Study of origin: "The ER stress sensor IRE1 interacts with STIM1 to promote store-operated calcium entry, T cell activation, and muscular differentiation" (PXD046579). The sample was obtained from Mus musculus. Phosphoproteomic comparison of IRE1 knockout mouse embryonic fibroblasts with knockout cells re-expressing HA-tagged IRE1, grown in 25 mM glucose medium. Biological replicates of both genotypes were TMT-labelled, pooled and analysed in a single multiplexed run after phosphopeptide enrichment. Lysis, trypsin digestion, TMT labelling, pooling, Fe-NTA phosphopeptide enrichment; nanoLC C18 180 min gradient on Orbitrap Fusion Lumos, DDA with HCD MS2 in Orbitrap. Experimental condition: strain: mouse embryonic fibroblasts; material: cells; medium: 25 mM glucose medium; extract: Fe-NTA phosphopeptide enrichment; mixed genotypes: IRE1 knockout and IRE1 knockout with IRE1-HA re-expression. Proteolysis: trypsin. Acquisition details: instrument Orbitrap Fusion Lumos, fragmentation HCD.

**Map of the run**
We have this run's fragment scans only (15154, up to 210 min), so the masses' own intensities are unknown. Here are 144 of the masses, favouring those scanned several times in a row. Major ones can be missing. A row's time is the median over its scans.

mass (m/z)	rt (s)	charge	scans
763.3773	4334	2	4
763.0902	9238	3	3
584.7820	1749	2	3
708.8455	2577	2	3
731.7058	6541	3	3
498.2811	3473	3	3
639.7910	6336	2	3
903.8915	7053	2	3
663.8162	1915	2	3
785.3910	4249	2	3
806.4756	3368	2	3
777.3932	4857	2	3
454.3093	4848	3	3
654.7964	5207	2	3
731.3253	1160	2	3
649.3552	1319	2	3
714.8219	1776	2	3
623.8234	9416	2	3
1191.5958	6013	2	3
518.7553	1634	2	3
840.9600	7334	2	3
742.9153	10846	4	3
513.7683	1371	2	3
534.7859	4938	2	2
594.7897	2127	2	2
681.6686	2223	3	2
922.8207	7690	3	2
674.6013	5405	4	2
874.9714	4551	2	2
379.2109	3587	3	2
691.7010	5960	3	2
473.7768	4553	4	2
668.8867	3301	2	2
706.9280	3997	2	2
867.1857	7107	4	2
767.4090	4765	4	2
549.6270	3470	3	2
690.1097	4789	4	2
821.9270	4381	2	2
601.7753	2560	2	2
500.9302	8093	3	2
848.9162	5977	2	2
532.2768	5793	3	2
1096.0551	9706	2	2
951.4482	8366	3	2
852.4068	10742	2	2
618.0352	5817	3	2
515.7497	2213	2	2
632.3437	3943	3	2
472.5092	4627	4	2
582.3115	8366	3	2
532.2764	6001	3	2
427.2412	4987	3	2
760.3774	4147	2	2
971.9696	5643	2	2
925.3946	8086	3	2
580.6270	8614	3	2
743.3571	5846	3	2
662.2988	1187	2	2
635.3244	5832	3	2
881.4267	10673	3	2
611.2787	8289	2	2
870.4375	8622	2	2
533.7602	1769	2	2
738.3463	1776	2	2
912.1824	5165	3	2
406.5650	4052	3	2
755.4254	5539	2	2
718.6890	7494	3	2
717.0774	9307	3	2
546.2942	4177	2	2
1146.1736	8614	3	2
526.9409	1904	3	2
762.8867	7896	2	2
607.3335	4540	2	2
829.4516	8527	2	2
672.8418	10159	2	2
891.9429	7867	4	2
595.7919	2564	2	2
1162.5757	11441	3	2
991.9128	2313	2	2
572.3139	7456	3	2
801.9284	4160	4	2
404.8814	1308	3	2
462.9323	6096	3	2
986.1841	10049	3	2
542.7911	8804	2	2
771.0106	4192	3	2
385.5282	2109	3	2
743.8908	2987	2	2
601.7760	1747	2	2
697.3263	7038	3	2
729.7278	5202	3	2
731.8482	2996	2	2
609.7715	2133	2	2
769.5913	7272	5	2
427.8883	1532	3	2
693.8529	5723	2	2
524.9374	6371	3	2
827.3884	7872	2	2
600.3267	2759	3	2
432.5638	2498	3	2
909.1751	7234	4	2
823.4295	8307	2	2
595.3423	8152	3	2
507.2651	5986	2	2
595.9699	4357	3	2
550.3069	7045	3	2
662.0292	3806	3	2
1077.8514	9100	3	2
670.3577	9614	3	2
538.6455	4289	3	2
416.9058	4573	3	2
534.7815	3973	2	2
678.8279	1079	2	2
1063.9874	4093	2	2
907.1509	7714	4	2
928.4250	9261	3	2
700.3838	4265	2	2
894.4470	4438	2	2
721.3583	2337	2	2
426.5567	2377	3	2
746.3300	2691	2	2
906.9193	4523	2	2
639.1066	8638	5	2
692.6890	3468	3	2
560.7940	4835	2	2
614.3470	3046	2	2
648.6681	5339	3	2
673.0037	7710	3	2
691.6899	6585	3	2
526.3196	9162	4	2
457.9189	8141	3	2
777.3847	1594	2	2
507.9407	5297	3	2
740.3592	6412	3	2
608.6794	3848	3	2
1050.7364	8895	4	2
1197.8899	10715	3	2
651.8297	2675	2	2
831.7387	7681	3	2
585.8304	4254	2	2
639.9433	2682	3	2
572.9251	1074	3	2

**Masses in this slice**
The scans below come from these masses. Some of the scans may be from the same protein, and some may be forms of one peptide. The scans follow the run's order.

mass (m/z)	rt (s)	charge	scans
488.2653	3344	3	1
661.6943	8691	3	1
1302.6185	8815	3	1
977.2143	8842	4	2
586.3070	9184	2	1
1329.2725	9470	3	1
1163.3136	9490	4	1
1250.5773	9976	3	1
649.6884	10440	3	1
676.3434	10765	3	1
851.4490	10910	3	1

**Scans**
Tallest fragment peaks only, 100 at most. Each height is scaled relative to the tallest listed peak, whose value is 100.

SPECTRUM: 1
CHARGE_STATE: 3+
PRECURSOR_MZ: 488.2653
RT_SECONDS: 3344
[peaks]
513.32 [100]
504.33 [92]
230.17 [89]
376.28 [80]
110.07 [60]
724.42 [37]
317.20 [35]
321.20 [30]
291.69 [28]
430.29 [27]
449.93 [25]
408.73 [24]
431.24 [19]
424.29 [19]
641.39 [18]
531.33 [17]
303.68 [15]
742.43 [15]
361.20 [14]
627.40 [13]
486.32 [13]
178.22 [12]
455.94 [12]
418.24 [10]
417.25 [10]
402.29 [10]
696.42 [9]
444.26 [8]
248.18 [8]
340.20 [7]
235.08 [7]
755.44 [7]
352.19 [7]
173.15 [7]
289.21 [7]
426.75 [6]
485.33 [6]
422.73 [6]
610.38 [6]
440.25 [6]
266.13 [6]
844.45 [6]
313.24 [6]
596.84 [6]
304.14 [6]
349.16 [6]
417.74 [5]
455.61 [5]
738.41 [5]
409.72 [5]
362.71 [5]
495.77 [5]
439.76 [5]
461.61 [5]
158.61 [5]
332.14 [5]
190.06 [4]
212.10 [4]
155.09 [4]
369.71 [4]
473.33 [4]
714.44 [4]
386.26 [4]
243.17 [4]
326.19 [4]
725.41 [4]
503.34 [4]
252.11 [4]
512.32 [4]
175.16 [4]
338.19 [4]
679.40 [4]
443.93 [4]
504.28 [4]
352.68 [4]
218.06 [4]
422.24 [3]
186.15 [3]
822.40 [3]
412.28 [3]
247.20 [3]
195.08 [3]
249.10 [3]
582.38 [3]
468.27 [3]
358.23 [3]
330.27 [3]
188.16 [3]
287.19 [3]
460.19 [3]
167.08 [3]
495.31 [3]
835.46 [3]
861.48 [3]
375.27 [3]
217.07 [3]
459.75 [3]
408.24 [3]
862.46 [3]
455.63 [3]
Annotation: 376.28 [y1] | 504.33 [y2] | 641.39 [y3] | 321.20 [y3++] | 755.44 [y4] | 426.75 [y5++] | 317.20 [b1] | 430.29 [b2] | 822.40 [b5] | 486.32 [y2-H2O] | 738.41 [y4-NH3] | 369.71 [y4-NH3++] | 835.46 [y5-NH3] | 418.24 [y5-NH3++] | 468.27 [y6-H3PO4++] | 412.28 [b2-H2O] | 513.32 [b3-H3PO4] | 610.38 [b4-H3PO4] | 724.42 [b5-H3PO4] | 861.48 [b6-H3PO4] | 431.24 [b6-H3PO4++] | 289.21 [a1] | 402.29 [a2] | 455.61 [precursor-H3PO4+++] | 212.10 [PN internal] | 252.11 [NH internal] | 266.13 [HQ internal] | 349.16 [PNH internal] | 110.07 [immonium H] | 230.17 [whole tag]
Match: (tmt)-SLT(ph)PNHQK(tmt), almost certain
Source protein: Caveolae-associated protein 2 (Cavin2, Q63918)

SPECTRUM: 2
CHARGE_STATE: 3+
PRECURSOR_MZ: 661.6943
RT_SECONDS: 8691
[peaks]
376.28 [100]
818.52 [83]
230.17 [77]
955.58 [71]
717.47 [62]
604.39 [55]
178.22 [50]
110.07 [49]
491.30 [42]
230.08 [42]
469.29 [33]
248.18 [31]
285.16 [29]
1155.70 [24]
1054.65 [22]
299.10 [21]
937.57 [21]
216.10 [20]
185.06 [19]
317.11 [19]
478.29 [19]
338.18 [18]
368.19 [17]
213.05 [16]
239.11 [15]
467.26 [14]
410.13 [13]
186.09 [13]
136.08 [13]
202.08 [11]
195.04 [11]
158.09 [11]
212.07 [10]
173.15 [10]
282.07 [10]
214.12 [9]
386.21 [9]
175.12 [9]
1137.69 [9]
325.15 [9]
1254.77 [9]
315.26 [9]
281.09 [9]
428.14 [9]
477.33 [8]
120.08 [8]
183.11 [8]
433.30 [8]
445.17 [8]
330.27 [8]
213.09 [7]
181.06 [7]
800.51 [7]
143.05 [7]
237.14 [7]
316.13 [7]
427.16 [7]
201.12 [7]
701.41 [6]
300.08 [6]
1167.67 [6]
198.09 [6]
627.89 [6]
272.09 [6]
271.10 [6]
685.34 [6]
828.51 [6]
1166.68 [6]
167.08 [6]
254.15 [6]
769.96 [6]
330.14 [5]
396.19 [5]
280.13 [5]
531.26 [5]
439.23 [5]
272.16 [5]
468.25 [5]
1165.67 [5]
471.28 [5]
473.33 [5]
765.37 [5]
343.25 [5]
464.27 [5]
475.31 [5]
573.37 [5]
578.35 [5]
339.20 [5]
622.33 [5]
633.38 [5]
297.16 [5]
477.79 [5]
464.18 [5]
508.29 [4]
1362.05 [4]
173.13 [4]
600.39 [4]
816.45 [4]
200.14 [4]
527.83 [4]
Annotation: 376.28 [y1] | 491.30 [y2] | 604.39 [y3] | 717.47 [y4] | 818.52 [y5] | 955.58 [y6] | 478.29 [y6++] | 1054.65 [y7] | 527.83 [y7++] | 1155.70 [y8] | 578.35 [y8++] | 1254.77 [y9] | 627.89 [y9++] | 769.96 [y12++] | 230.08 [b2] | 317.11 [b3] | 445.17 [b4] | 800.51 [y5-H2O] | 937.57 [y6-H2O] | 469.29 [y6-H2O++] | 1137.69 [y8-H2O] | 212.07 [b2-H2O] | 213.05 [b2-NH3] | 299.10 [b3-H2O] | 300.08 [b3-NH3] | 427.16 [b4-H2O] | 428.14 [b4-NH3] | 202.08 [a2] | 158.09 [NA-CO internal] | 173.13 [VT-CO internal] | 183.11 [VT-H2O internal] | 186.09 [NA internal] | 198.09 [SQ-H2O internal] | 201.12 [VT internal] | 214.12 [VN internal] | 216.10 [SQ internal] | 237.14 [VH internal] | 239.11 [HT internal] | 254.15 [AVT-H2O internal] | 272.16 [AVT internal] | 285.16 [VNA internal] | 330.14 [NSQ internal] | 338.18 [TVH internal] | 386.21 [NAVT internal] | 439.23 [TVHT internal] | 110.07 [immonium H] | 230.17 [whole tag]
Match: DNSQVNAVTVHTLLDK(tmt), almost certain
Source protein: Caveolae-associated protein 2 (Cavin2, Q63918)

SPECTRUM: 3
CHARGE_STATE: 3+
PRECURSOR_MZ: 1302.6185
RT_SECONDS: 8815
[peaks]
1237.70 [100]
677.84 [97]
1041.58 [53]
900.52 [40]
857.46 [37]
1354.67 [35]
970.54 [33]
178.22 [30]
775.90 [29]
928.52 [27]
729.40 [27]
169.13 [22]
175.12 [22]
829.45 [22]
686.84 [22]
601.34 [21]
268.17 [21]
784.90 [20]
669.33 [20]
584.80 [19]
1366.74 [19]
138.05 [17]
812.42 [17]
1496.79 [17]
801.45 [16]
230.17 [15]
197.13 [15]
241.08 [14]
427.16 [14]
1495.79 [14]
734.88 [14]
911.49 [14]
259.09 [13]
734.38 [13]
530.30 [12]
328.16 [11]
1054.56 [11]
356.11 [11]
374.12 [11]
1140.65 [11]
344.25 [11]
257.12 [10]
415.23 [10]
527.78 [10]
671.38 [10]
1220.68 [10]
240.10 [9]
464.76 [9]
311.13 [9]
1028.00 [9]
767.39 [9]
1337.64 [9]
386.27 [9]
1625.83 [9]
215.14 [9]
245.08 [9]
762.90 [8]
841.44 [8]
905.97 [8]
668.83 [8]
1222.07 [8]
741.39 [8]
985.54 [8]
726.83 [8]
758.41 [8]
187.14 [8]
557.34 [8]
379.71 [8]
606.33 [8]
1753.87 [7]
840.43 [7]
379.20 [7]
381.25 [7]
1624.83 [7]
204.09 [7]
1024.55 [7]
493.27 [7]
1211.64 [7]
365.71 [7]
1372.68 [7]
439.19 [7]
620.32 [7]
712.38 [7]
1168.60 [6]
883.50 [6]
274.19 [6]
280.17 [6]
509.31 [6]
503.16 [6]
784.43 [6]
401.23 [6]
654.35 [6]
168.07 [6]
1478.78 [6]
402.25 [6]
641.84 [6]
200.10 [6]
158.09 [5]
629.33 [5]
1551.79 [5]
Annotation: 175.12 [y1] | 274.19 [y2] | 402.25 [y3] | 530.30 [y4] | 601.34 [y5] | 729.40 [y6] | 857.46 [y7] | 970.54 [y8] | 1041.58 [y9] | 1140.65 [y10] | 1237.70 [y11] | 1366.74 [y12] | 1495.79 [y13] | 1624.83 [y14] | 1753.87 [y15] | 386.27 [b1] | 557.34 [b3] | 671.38 [b4] | 758.41 [b5] | 379.71 [b5++] | 829.45 [b6] | 415.23 [b6++] | 928.52 [b7] | 464.76 [b7++] | 985.54 [b8] | 493.27 [b8++] | 726.83 [b12++] | 158.09 [y1-NH3] | 712.38 [y6-NH3] | 840.43 [y7-NH3] | 1024.55 [y9-NH3] | 1220.68 [y11-NH3] | 654.35 [b4-NH3] | 741.39 [b5-NH3] | 812.42 [b6-NH3] | 911.49 [b7-NH3] | 1054.56 [b9-H3PO4] | 527.78 [b9-H3PO4++] | 1168.60 [b10-H3PO4] | 584.80 [b10-H3PO4++] | 620.32 [b11-H3PO4++] | 1354.67 [b12-H3PO4] | 677.84 [b12-H3PO4++] | 734.38 [b13-H3PO4++] | 784.90 [b14-H3PO4++] | 841.44 [b15-H3PO4++] | 905.97 [b16-H3PO4++] | 1028.00 [b18-H3PO4++] | 801.45 [a6] | 900.52 [a7] | 169.13 [PV-CO internal] | 187.14 [LT-CO internal] | 197.13 [PV internal] | 200.10 [QA internal] | 215.14 [LT internal] | 241.08 [EE-H2O internal] | 245.08 [ED internal] | 257.12 [QQ internal] | 259.09 [EE internal] | 268.17 [PVA internal] | 328.16 [QQA internal] | 356.11 [EED-H2O internal] | 374.12 [EED internal] | 381.25 [PVAL internal] | 503.16 [EEDE internal] | 509.31 [PVALQ internal] | 230.17 [whole tag] | 734.88 [b13-H3PO4++ M+1] | 1496.79 [y13 M+1] | 1625.83 [y14 M+1]
Match: (tmt)-RGNNSAVGS(ph)NADLTIEEDEEEEPVALQQAQQVR, almost certain
Source protein: Caveolae-associated protein 2 (Cavin2, Q63918)

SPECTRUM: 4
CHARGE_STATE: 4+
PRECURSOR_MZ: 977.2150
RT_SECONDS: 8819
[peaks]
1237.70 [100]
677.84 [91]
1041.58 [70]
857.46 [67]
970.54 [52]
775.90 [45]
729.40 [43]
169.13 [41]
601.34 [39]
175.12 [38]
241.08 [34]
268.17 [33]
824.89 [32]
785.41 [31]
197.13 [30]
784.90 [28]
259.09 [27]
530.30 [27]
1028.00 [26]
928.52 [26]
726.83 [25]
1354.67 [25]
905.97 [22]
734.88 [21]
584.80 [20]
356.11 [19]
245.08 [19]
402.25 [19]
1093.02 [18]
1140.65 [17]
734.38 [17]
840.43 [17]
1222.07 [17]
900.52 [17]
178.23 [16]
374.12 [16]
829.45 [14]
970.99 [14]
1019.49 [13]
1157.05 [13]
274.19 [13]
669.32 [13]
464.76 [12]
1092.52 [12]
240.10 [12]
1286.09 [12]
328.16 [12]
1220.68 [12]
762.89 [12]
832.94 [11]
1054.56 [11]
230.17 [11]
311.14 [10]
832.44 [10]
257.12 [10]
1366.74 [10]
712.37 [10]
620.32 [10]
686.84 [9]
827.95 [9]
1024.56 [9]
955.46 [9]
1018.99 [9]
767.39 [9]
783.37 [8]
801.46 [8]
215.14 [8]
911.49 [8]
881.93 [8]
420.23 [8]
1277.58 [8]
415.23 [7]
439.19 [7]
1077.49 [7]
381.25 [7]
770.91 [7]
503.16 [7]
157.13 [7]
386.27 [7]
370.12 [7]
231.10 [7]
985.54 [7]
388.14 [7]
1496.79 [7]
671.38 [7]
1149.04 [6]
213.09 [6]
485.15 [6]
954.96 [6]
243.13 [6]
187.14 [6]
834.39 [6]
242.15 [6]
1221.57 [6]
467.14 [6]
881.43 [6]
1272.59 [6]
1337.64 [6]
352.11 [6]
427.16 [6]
The same neutral mass as scan 3, in a different charge state and at about the same time. The peaks in common include that scan's y5, y6, y7, y8, y9, y10, y11 and y12.
Annotation: 175.12 [y1] | 274.19 [y2] | 402.25 [y3] | 530.30 [y4] | 601.34 [y5] | 729.40 [y6] | 857.46 [y7] | 970.54 [y8] | 1041.58 [y9] | 1140.65 [y10] | 1237.70 [y11] | 1366.74 [y12] | 386.27 [b1] | 671.38 [b4] | 829.45 [b6] | 415.23 [b6++] | 928.52 [b7] | 464.76 [b7++] | 985.54 [b8] | 726.83 [b12++] | 783.37 [b13++] | 954.96 [b16++] | 712.37 [y6-NH3] | 840.43 [y7-NH3] | 1024.56 [y9-NH3] | 1220.68 [y11-NH3] | 911.49 [b7-NH3] | 1054.56 [b9-H3PO4] | 584.80 [b10-H3PO4++] | 620.32 [b11-H3PO4++] | 1354.67 [b12-H3PO4] | 677.84 [b12-H3PO4++] | 734.38 [b13-H3PO4++] | 784.90 [b14-H3PO4++] | 824.89 [b14-H2O++] | 881.43 [b15-H2O++] | 905.97 [b16-H3PO4++] | 1028.00 [b18-H3PO4++] | 1092.52 [b19-H3PO4++] | 1157.05 [b20-H3PO4++] | 1221.57 [b21-H3PO4++] | 1286.09 [b22-H3PO4++] | 801.46 [a6] | 900.52 [a7] | 169.13 [PV-CO internal] | 187.14 [LT-CO internal] | 197.13 [PV internal] | 215.14 [LT internal] | 231.10 [EE-CO internal] | 241.08 [EE-H2O internal] | 242.15 [LQ internal] | 243.13 [IE internal] | 245.08 [ED internal] | 257.12 [QQ internal] | 259.09 [EE internal] | 268.17 [PVA internal] | 328.16 [QQA internal] | 356.11 [EED-H2O internal] | 370.12 [EEE-H2O internal] | 374.12 [EED internal] | 381.25 [PVAL internal] | 388.14 [EEE internal] | 503.16 [EEDE internal] | 230.17 [whole tag] | 734.88 [b13-H3PO4++ M+1] | 785.41 [b14-H3PO4++ M+1] | 881.93 [b15-H2O++ M+1] | 955.46 [b16++ M+1] | 1093.02 [b19-H3PO4++ M+1] | 1222.07 [b21-H3PO4++ M+1]
Match: (tmt)-RGNNSAVGS(ph)NADLTIEEDEEEEPVALQQAQQVR, almost certain
Source protein: Caveolae-associated protein 2 (Cavin2, Q63918)

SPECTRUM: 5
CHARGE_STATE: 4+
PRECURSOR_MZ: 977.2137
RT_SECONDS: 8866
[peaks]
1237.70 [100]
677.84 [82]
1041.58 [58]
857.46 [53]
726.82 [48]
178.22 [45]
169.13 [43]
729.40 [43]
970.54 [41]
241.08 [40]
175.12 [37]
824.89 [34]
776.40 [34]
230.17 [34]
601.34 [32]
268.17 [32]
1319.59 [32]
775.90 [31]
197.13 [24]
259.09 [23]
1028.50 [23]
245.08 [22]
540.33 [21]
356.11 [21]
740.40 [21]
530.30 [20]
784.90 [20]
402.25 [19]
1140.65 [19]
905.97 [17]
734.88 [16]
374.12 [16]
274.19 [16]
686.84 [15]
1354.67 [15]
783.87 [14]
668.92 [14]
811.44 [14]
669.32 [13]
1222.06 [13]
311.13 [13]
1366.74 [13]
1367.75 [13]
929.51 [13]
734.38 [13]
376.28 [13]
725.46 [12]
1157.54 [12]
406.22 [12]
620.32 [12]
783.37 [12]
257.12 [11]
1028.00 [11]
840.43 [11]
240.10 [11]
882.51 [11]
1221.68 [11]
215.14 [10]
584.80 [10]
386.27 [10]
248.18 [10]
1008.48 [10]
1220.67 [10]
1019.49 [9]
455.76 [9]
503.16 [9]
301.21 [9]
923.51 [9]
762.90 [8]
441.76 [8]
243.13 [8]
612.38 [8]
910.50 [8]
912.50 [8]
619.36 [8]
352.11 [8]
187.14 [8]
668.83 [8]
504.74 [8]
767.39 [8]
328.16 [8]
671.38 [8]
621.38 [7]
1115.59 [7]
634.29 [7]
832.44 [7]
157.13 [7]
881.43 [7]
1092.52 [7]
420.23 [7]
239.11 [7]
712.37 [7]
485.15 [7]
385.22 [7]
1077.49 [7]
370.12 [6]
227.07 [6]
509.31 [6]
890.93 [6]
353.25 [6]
Same precursor as scan 4. A modification may sit on another residue here, which would move the fragments between the two sites. Recurring here: scan 4's y5, y6, y7, y8, y9, y10, y11 and y12.
Annotation: 175.12 [y1] | 274.19 [y2] | 402.25 [y3] | 530.30 [y4] | 601.34 [y5] | 729.40 [y6] | 857.46 [y7] | 970.54 [y8] | 1041.58 [y9] | 1140.65 [y10] | 1237.70 [y11] | 619.36 [y11++] | 1366.74 [y12] | 386.27 [b1] | 671.38 [b4] | 1008.48 [b7] | 504.74 [b7++] | 726.82 [b12++] | 783.37 [b13++] | 385.22 [y3-NH3] | 712.37 [y6-NH3] | 840.43 [y7-NH3] | 1220.67 [y11-NH3] | 740.40 [b5-H3PO4] | 811.44 [b6-H3PO4] | 406.22 [b6-H3PO4++] | 910.50 [b7-H3PO4] | 455.76 [b7-H3PO4++] | 584.80 [b10-H3PO4++] | 620.32 [b11-H3PO4++] | 1354.67 [b12-H3PO4] | 677.84 [b12-H3PO4++] | 734.38 [b13-H3PO4++] | 784.90 [b14-H3PO4++] | 824.89 [b14-H2O++] | 881.43 [b15-H2O++] | 905.97 [b16-H3PO4++] | 1028.00 [b18-H3PO4++] | 1092.52 [b19-H3PO4++] | 169.13 [PV-CO internal] | 187.14 [LT-CO internal] | 197.13 [PV internal] | 215.14 [LT internal] | 227.07 [ED-H2O internal] | 241.08 [EE-H2O internal] | 243.13 [IE internal] | 245.08 [ED internal] | 257.12 [QQ internal] | 259.09 [EE internal] | 268.17 [PVA internal] | 328.16 [QQA internal] | 356.11 [EED-H2O internal] | 374.12 [EED internal] | 503.16 [EEDE internal] | 509.31 [PVALQ internal] | 230.17 [whole tag] | 734.88 [b13-H3PO4++ M+1] | 783.87 [b13++ M+1] | 1028.50 [b18-H3PO4++ M+1] | 1221.68 [y11-NH3 M+1] | 1367.75 [y12 M+1]
Match: (tmt)-RGNNS(ph)AVGSNADLTIEEDEEEEPVALQQAQQVR, almost certain
Source protein: Caveolae-associated protein 2 (Cavin2, Q63918)

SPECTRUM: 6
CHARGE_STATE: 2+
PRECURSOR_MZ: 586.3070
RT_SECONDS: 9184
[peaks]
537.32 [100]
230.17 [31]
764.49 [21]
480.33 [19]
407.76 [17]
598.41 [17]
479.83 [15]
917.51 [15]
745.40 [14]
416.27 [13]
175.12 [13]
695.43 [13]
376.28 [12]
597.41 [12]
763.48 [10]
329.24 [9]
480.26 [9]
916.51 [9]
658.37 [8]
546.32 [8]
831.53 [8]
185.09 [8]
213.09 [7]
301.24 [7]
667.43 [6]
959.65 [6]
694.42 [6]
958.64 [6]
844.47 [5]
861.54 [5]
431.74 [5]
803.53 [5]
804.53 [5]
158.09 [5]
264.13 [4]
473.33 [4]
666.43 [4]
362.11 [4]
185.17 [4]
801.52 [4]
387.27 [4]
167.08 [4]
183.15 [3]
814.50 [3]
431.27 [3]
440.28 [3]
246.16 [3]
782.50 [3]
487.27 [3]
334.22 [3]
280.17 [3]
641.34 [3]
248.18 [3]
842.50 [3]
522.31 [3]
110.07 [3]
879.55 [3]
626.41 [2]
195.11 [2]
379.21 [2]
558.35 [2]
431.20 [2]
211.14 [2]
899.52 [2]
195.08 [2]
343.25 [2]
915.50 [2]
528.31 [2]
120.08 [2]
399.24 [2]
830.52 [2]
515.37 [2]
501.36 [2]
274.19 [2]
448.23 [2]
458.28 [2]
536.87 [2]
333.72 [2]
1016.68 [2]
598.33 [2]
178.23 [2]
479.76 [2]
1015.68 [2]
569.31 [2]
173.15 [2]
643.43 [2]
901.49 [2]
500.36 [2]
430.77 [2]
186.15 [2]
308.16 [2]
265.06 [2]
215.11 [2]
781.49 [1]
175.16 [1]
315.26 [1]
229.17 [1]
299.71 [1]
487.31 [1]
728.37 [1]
Annotation: 175.12 [y1] | 379.21 [y3] | 329.24 [b1] | 416.27 [b2] | 626.41 [b4] | 158.09 [y1-NH3] | 215.11 [y2-NH3] | 448.23 [y4-H3PO4] | 658.37 [y6-H3PO4] | 745.40 [y7-H3PO4] | 695.43 [b5-H3PO4] | 842.50 [b6-H3PO4] | 899.52 [b7-H3PO4] | 301.24 [a1] | 598.41 [a4] | 537.32 [precursor-H3PO4++] | 120.08 [immonium F] | 230.17 [whole tag]
Match: (tmt)-VSPLS(ph)FGR, almost certain
Source protein: Caveolae-associated protein 2 (Cavin2, Q63918)

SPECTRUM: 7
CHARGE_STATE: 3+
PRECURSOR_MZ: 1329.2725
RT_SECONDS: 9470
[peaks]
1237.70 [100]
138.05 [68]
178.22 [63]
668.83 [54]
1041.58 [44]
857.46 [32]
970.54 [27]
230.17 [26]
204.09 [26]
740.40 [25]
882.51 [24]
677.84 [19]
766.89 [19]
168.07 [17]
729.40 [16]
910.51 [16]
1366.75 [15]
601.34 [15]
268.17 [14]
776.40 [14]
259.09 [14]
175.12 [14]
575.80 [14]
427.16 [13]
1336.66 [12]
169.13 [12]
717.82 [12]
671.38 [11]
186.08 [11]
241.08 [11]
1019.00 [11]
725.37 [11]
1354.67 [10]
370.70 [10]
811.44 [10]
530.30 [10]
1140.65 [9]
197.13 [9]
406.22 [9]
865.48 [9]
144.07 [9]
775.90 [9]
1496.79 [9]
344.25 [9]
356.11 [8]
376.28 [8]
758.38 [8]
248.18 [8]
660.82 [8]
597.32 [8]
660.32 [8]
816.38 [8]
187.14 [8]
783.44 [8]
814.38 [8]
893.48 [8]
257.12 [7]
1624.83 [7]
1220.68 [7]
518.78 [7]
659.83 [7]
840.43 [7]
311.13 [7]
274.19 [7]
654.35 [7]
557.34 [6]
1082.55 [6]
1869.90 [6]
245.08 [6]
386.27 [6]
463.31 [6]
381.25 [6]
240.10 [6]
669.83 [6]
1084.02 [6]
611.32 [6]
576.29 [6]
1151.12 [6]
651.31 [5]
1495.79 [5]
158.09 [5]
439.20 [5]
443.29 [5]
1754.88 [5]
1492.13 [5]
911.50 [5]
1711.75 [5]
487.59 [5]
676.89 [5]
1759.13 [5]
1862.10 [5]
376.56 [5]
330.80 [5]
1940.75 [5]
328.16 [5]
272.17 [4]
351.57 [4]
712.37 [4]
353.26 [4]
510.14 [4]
Against scan 3, the neutral mass is about 79.96 Da heavier. Recurring here: scan 3's y7, y8, y9, y10, y11, y12, y13 and y14.
Annotation: 175.12 [y1] | 274.19 [y2] | 530.30 [y4] | 601.34 [y5] | 729.40 [y6] | 857.46 [y7] | 970.54 [y8] | 1041.58 [y9] | 1140.65 [y10] | 1237.70 [y11] | 1366.75 [y12] | 1495.79 [y13] | 1624.83 [y14] | 386.27 [b1] | 443.29 [b2] | 557.34 [b3] | 671.38 [b4] | 158.09 [y1-NH3] | 712.37 [y6-NH3] | 840.43 [y7-NH3] | 1220.68 [y11-NH3] | 654.35 [b4-NH3] | 740.40 [b5-H3PO4] | 370.70 [b5-H3PO4++] | 811.44 [b6-H3PO4] | 406.22 [b6-H3PO4++] | 910.51 [b7-H3PO4] | 1354.67 [b12-H3PO4] | 677.84 [b12-H3PO4++] | 717.82 [b12-H2O++] | 268.17 [PVA internal] | 328.16 [QQA internal] | 381.25 [PVAL internal] | 230.17 [whole tag] | 1496.79 [y13 M+1]
Match: (tmt)-RGNNS(ph)AVGSNADLT(ph)IEEDEEEEPVALQQAQQVR, highly likely; else (tmt)-RGNNS(ph)AVGS(ph)NADLTIEEDEEEEPVALQQAQQVR, less likely
Source protein: Caveolae-associated protein 2 (Cavin2, Q63918)

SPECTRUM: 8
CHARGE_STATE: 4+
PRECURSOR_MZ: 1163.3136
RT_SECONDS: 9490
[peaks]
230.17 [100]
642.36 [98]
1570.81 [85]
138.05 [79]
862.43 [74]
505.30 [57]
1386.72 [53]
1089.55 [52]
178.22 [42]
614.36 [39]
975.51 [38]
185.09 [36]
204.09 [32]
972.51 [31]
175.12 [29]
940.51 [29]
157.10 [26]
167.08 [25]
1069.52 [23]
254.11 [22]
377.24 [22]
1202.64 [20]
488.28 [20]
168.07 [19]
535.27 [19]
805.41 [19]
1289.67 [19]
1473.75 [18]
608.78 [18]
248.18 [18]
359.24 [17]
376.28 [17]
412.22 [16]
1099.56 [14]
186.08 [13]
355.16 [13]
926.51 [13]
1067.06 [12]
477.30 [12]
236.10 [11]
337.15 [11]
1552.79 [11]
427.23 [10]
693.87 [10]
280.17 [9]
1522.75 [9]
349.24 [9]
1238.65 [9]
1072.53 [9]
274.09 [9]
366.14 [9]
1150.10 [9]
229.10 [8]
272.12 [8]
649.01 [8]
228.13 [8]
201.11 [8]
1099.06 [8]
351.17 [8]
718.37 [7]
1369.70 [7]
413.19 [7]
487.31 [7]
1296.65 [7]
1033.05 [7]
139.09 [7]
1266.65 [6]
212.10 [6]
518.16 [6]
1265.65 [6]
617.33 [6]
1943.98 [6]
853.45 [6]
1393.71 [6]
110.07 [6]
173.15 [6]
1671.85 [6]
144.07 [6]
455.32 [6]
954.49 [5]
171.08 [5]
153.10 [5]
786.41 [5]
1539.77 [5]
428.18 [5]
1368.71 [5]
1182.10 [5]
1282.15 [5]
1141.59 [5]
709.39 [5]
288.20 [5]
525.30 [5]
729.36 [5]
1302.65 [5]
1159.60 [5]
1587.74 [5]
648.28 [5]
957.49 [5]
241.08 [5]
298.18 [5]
Annotation: 175.12 [y1] | 288.20 [y2] | 359.24 [y3] | 488.28 [y4] | 617.33 [y5] | 718.37 [y6] | 805.41 [y7] | 862.43 [y8] | 975.51 [y9] | 1089.55 [y10] | 1202.64 [y11] | 1289.67 [y12] | 1386.72 [y13] | 693.87 [y13++] | 1473.75 [y14] | 1570.81 [y15] | 1671.85 [y16] | 377.24 [b1] | 505.30 [b2] | 642.36 [b3] | 853.45 [b5] | 427.23 [b5++] | 954.49 [b6] | 1069.52 [b7] | 535.27 [b7++] | 608.78 [b8++] | 729.36 [b10++] | 972.51 [b12++] | 957.49 [y9-H2O] | 1072.53 [y10-NH3] | 1368.71 [y13-H2O] | 1369.70 [y13-NH3] | 1552.79 [y15-H2O] | 1265.65 [b9-CH4SO] | 1393.71 [b10-CH4SO] | 1522.75 [b11-CH4SO] | 1099.06 [b15-H3PO4++] | 349.24 [a1] | 477.30 [a2] | 614.36 [a3] | 926.51 [a6] | 157.10 [PS-CO internal] | 167.08 [PS-H2O internal] | 185.09 [PS internal] | 201.11 [PM-CO internal] | 212.10 [PN internal] | 228.13 [LN internal] | 229.10 [PM internal] | 254.11 [PSS-H2O internal] | 272.12 [PSS internal] | 280.17 [PSL-H2O internal] | 298.18 [PSL internal] | 412.22 [PSLN internal] | 413.19 [PSPM internal] | 428.18 [PNTD internal] | 455.32 [K(tmt)P internal] | 487.31 [EK(tmt) internal] | 525.30 [PSLNL internal] | 110.07 [immonium H] | 230.17 [whole tag] | 1099.56 [b15-H3PO4++ M+1] | 1266.65 [b9-CH4SO M+1]
Match: (tmt)-FQHPNTDM(ox)LQEK(tmt)PSS(ph)PSPMPSSTPSPSLNLGSTEEAIR with an M+1 precursor, about even; else (tmt)-FQHPNTDM(ox)LQEK(tmt)PS(ph)SPSPMPSSTPSPSLNLGSTEEAIR with an M+1 precursor, less likely; else (tmt)-FQHPNTDM(ox)LQEK(tmt)PSSPS(ph)PMPSSTPSPSLNLGSTEEAIR with an M+1 precursor, less likely; else (tmt)-FQHPNTDM(ox)LQEK(tmt)PSSPSPMPSS(ph)TPSPSLNLGSTEEAIR with an M+1 precursor, less likely
Source protein: Caveolae-associated protein 2 (Cavin2, Q63918)

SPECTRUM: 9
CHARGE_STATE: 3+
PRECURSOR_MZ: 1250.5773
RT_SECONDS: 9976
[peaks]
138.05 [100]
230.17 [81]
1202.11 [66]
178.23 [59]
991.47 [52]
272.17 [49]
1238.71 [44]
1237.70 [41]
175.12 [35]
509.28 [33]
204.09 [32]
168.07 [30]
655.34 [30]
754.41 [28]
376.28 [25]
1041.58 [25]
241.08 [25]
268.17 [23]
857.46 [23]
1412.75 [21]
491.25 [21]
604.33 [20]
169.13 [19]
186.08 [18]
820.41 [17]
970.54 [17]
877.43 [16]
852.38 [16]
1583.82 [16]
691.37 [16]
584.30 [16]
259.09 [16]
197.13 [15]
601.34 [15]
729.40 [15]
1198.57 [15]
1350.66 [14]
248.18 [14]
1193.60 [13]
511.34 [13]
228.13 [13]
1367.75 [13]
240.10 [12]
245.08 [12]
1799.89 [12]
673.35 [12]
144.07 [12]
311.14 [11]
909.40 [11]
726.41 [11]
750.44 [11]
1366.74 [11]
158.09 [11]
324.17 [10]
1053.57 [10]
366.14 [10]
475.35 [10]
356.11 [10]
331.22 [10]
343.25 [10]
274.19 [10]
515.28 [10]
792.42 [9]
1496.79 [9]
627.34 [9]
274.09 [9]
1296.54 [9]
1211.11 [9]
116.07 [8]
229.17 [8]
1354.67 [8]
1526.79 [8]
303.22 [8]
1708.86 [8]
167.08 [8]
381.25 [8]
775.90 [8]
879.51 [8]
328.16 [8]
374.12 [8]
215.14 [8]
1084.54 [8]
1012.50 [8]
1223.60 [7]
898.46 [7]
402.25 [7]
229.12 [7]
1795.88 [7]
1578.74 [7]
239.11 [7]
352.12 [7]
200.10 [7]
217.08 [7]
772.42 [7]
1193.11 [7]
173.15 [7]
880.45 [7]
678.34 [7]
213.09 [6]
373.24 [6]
Against scan 5, this peptide measures about 156.12 Da lighter. The peaks in common include scan 5's y3, y5, y6, y7, y8, y9, y11 and y12. Moved by the same mass: scan 5's b4 to 515.28 (b3 here), b7 to 852.38 (b6 here).
Annotation: 175.12 [y1] | 274.19 [y2] | 402.25 [y3] | 601.34 [y5] | 729.40 [y6] | 857.46 [y7] | 970.54 [y8] | 1041.58 [y9] | 1237.70 [y11] | 1366.74 [y12] | 515.28 [b3] | 852.38 [b6] | 909.40 [b7] | 1296.54 [b11] | 158.09 [y1-NH3] | 584.30 [b4-H3PO4] | 655.34 [b5-H3PO4] | 754.41 [b6-H3PO4] | 898.46 [b8-H3PO4] | 1012.50 [b9-H3PO4] | 1198.57 [b11-H3PO4] | 373.24 [a2] | 228.13 [AVG internal] | 268.17 [PVA internal] | 328.16 [QQA internal] | 356.11 [EED-H2O internal] | 374.12 [EED internal] | 381.25 [PVAL internal] | 230.17 [whole tag] | 1238.71 [y11 M+1] | 1367.75 [y12 M+1]
Match: (tmt)-GNNS(ph)AVGSNADLTIEEDEEEEPVALQQAQQVR, almost certain
Source protein: Caveolae-associated protein 2 (Cavin2, Q63918)

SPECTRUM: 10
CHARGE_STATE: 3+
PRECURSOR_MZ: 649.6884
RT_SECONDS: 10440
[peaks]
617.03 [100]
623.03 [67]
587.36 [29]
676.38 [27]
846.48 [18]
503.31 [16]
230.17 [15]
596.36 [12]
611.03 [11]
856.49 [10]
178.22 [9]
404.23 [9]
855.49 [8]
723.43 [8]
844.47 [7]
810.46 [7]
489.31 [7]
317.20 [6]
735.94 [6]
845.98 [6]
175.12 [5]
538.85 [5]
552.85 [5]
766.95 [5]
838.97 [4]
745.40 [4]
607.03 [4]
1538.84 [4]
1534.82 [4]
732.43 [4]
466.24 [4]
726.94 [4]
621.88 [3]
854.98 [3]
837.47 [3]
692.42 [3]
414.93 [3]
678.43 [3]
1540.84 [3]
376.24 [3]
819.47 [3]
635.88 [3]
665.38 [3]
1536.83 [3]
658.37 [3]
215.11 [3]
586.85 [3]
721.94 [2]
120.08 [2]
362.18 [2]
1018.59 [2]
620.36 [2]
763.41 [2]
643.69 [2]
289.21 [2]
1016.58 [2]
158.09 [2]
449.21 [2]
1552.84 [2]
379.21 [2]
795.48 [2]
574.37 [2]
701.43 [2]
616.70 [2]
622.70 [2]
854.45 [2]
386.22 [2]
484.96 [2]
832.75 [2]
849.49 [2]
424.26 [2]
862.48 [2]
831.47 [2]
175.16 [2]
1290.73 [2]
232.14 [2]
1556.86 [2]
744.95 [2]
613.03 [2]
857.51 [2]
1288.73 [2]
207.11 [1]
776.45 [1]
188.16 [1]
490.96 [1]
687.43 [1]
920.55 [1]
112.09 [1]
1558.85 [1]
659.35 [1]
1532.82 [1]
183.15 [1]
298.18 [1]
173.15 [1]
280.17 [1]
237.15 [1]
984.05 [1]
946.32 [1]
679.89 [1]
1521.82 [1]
Annotation: 175.12 [y1] | 232.14 [y2] | 379.21 [y3] | 466.24 [y4] | 676.38 [y6] | 317.20 [b1] | 404.23 [b2] | 503.31 [b5++] | 552.85 [b6++] | 158.09 [y1-NH3] | 215.11 [y2-NH3] | 362.18 [y3-NH3] | 449.21 [y4-NH3] | 658.37 [y6-H2O] | 659.35 [y6-NH3] | 745.40 [y7-H3PO4] | 844.47 [y8-H3PO4] | 723.43 [y11-H3PO4++] | 763.41 [y11-H2O++] | 766.95 [y12-H3PO4++] | 386.22 [b2-H2O] | 587.36 [b7-H3PO4++] | 635.88 [b8-H3PO4++] | 692.42 [b9-H3PO4++] | 735.94 [b10-H3PO4++] | 289.21 [a1] | 376.24 [a2] | 617.03 [precursor-H3PO4+++] | 643.69 [precursor-H2O+++] | 280.17 [PLS-H2O internal] | 298.18 [PLS internal] | 112.09 [immonium R-NH3] | 120.08 [immonium F] | 230.17 [whole tag]
Match: (tmt)-SSPFK(tmt)VS(ph)PLSFGR, almost certain
Source protein: Caveolae-associated protein 2 (Cavin2, Q63918)

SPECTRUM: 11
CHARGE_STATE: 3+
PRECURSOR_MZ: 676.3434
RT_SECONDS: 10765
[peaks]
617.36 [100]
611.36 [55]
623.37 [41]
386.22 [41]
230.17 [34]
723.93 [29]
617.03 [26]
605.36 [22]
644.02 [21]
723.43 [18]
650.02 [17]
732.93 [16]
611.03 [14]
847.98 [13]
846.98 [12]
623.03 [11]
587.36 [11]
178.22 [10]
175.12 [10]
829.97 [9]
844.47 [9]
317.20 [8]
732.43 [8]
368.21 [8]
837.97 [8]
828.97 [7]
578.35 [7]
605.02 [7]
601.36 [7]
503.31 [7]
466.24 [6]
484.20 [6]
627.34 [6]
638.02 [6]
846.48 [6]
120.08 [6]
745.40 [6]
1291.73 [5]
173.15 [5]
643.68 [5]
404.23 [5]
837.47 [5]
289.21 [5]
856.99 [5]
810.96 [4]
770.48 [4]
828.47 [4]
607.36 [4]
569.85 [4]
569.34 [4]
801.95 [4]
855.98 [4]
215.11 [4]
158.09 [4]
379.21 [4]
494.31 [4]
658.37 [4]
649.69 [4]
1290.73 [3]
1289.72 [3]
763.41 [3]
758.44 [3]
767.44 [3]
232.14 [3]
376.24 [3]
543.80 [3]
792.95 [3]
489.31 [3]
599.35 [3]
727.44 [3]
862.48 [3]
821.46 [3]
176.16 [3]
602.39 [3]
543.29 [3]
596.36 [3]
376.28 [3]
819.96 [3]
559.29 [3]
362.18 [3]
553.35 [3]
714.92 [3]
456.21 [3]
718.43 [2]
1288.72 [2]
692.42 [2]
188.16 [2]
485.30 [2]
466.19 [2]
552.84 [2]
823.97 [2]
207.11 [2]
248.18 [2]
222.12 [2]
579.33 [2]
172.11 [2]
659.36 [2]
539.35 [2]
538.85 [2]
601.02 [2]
Against scan 10, the neutral mass is about 79.97 Da heavier. Recurring here: scan 10's b1, y1, y2, y3 and y4. Shifted by that mass, divided by the ion's charge: scan 10's b2 to 484.20, b5++ to 543.29.
Annotation: 175.12 [y1] | 232.14 [y2] | 379.21 [y3] | 466.24 [y4] | 579.33 [y5] | 317.20 [b1] | 484.20 [b2] | 543.29 [b5++] | 158.09 [y1-NH3] | 215.11 [y2-NH3] | 362.18 [y3-NH3] | 658.37 [y6-H2O] | 659.36 [y6-NH3] | 745.40 [y7-H3PO4] | 844.47 [y8-H3PO4] | 723.43 [y11-H3PO4++] | 763.41 [y11-H2O++] | 386.22 [b2-H3PO4] | 466.19 [b2-H2O] | 494.31 [b5-H3PO4++] | 627.34 [b7-H3PO4++] | 289.21 [a1] | 456.21 [a2] | 643.68 [precursor-H3PO4+++] | 602.39 [PFK(tmt) internal] | 120.08 [immonium F] | 230.17 [whole tag] | 543.80 [b5++ M+1] | 723.93 [y11-H3PO4++ M+1]
Match: (tmt)-SS(ph)PFK(tmt)VS(ph)PLSFGR, almost certain
Source protein: Caveolae-associated protein 2 (Cavin2, Q63918)

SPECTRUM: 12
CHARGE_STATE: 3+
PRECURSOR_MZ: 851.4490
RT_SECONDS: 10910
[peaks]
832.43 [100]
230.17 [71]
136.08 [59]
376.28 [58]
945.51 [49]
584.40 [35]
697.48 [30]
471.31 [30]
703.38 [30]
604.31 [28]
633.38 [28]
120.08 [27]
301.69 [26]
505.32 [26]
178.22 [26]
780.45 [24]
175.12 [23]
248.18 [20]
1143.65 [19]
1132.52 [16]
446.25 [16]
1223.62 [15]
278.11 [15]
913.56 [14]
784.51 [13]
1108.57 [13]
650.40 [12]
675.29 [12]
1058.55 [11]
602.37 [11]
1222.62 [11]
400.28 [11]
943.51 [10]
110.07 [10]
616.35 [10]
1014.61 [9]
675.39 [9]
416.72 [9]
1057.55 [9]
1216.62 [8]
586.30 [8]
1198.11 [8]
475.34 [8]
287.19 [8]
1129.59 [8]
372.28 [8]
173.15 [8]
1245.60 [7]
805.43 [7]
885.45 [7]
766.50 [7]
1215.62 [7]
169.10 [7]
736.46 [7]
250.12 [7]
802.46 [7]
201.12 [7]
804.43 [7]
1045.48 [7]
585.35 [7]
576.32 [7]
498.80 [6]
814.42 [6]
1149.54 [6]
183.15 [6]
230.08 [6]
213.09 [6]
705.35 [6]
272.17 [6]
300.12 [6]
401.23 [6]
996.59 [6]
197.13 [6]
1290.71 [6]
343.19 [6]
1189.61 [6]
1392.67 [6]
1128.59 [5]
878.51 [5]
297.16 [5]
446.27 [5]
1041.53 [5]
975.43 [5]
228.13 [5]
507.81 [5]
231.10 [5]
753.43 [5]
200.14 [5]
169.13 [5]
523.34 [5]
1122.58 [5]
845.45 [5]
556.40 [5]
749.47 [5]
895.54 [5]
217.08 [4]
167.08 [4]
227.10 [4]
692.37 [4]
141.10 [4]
Annotation: 175.12 [y1] | 602.37 [y5] | 301.69 [y5++] | 1149.54 [y10] | 705.35 [y12++] | 1041.53 [y18++] | 287.19 [b1] | 400.28 [b2] | 471.31 [b3] | 584.40 [b4] | 697.48 [b5] | 784.51 [b6] | 913.56 [b7] | 1014.61 [b8] | 1143.65 [b9] | 1290.71 [b10] | 1189.61 [b20++] | 585.35 [y5-NH3] | 814.42 [y7-NH3] | 885.45 [y8-NH3] | 1045.48 [y9-NH3] | 1132.52 [y10-NH3] | 1245.60 [y11-NH3] | 1392.67 [y12-NH3] | 766.50 [b6-H2O] | 895.54 [b7-H2O] | 996.59 [b8-H2O] | 372.28 [a2] | 556.40 [a4] | 845.45 [precursor-H2O+++] | 120.08 [immonium F] | 230.17 [whole tag]
Match: (tmt)-GLAILSETEFLSC(cam)ANDASIRR, almost certain
Source protein: Phospholipase A-2-activating protein (Plaa, P27612)

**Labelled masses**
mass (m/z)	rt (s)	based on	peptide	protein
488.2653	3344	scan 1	(tmt)-SLT(ph)PNHQK(tmt)	Cavin2
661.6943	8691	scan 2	DNSQVNAVTVHTLLDK(tmt)	Cavin2
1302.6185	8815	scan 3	(tmt)-RGNNSAVGS(ph)NADLTIEEDEEEEPVALQQAQQVR	Cavin2
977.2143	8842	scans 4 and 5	(tmt)-RGNNSAVGS(ph)NADLTIEEDEEEEPVALQQAQQVR	Cavin2
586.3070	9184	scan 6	(tmt)-VSPLS(ph)FGR	Cavin2
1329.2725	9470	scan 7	(tmt)-RGNNS(ph)AVGSNADLT(ph)IEEDEEEEPVALQQAQQVR (site uncertain)	Cavin2
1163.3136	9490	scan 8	(tmt)-FQHPNTDM(ox)LQEK(tmt)PSS(ph)PSPMPSSTPSPSLNLGSTEEAIR with an M+1 precursor (site uncertain)	Cavin2
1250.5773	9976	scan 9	(tmt)-GNNS(ph)AVGSNADLTIEEDEEEEPVALQQAQQVR	Cavin2
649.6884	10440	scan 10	(tmt)-SSPFK(tmt)VS(ph)PLSFGR	Cavin2
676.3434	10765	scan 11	(tmt)-SS(ph)PFK(tmt)VS(ph)PLSFGR	Cavin2
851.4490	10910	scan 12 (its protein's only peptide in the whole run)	(tmt)-GLAILSETEFLSC(cam)ANDASIRR	Plaa (rests on one peptide)

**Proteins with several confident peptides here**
- Scans 1, 2, 3, 4, 5, 6, 7, 8, 9, 10 and 11: 7 peptides of Caveolae-associated protein 2 (Cavin2, Q63918). These scans cover residues 11-64, 274-281, 287-299 and 355-387 of its 418 residues.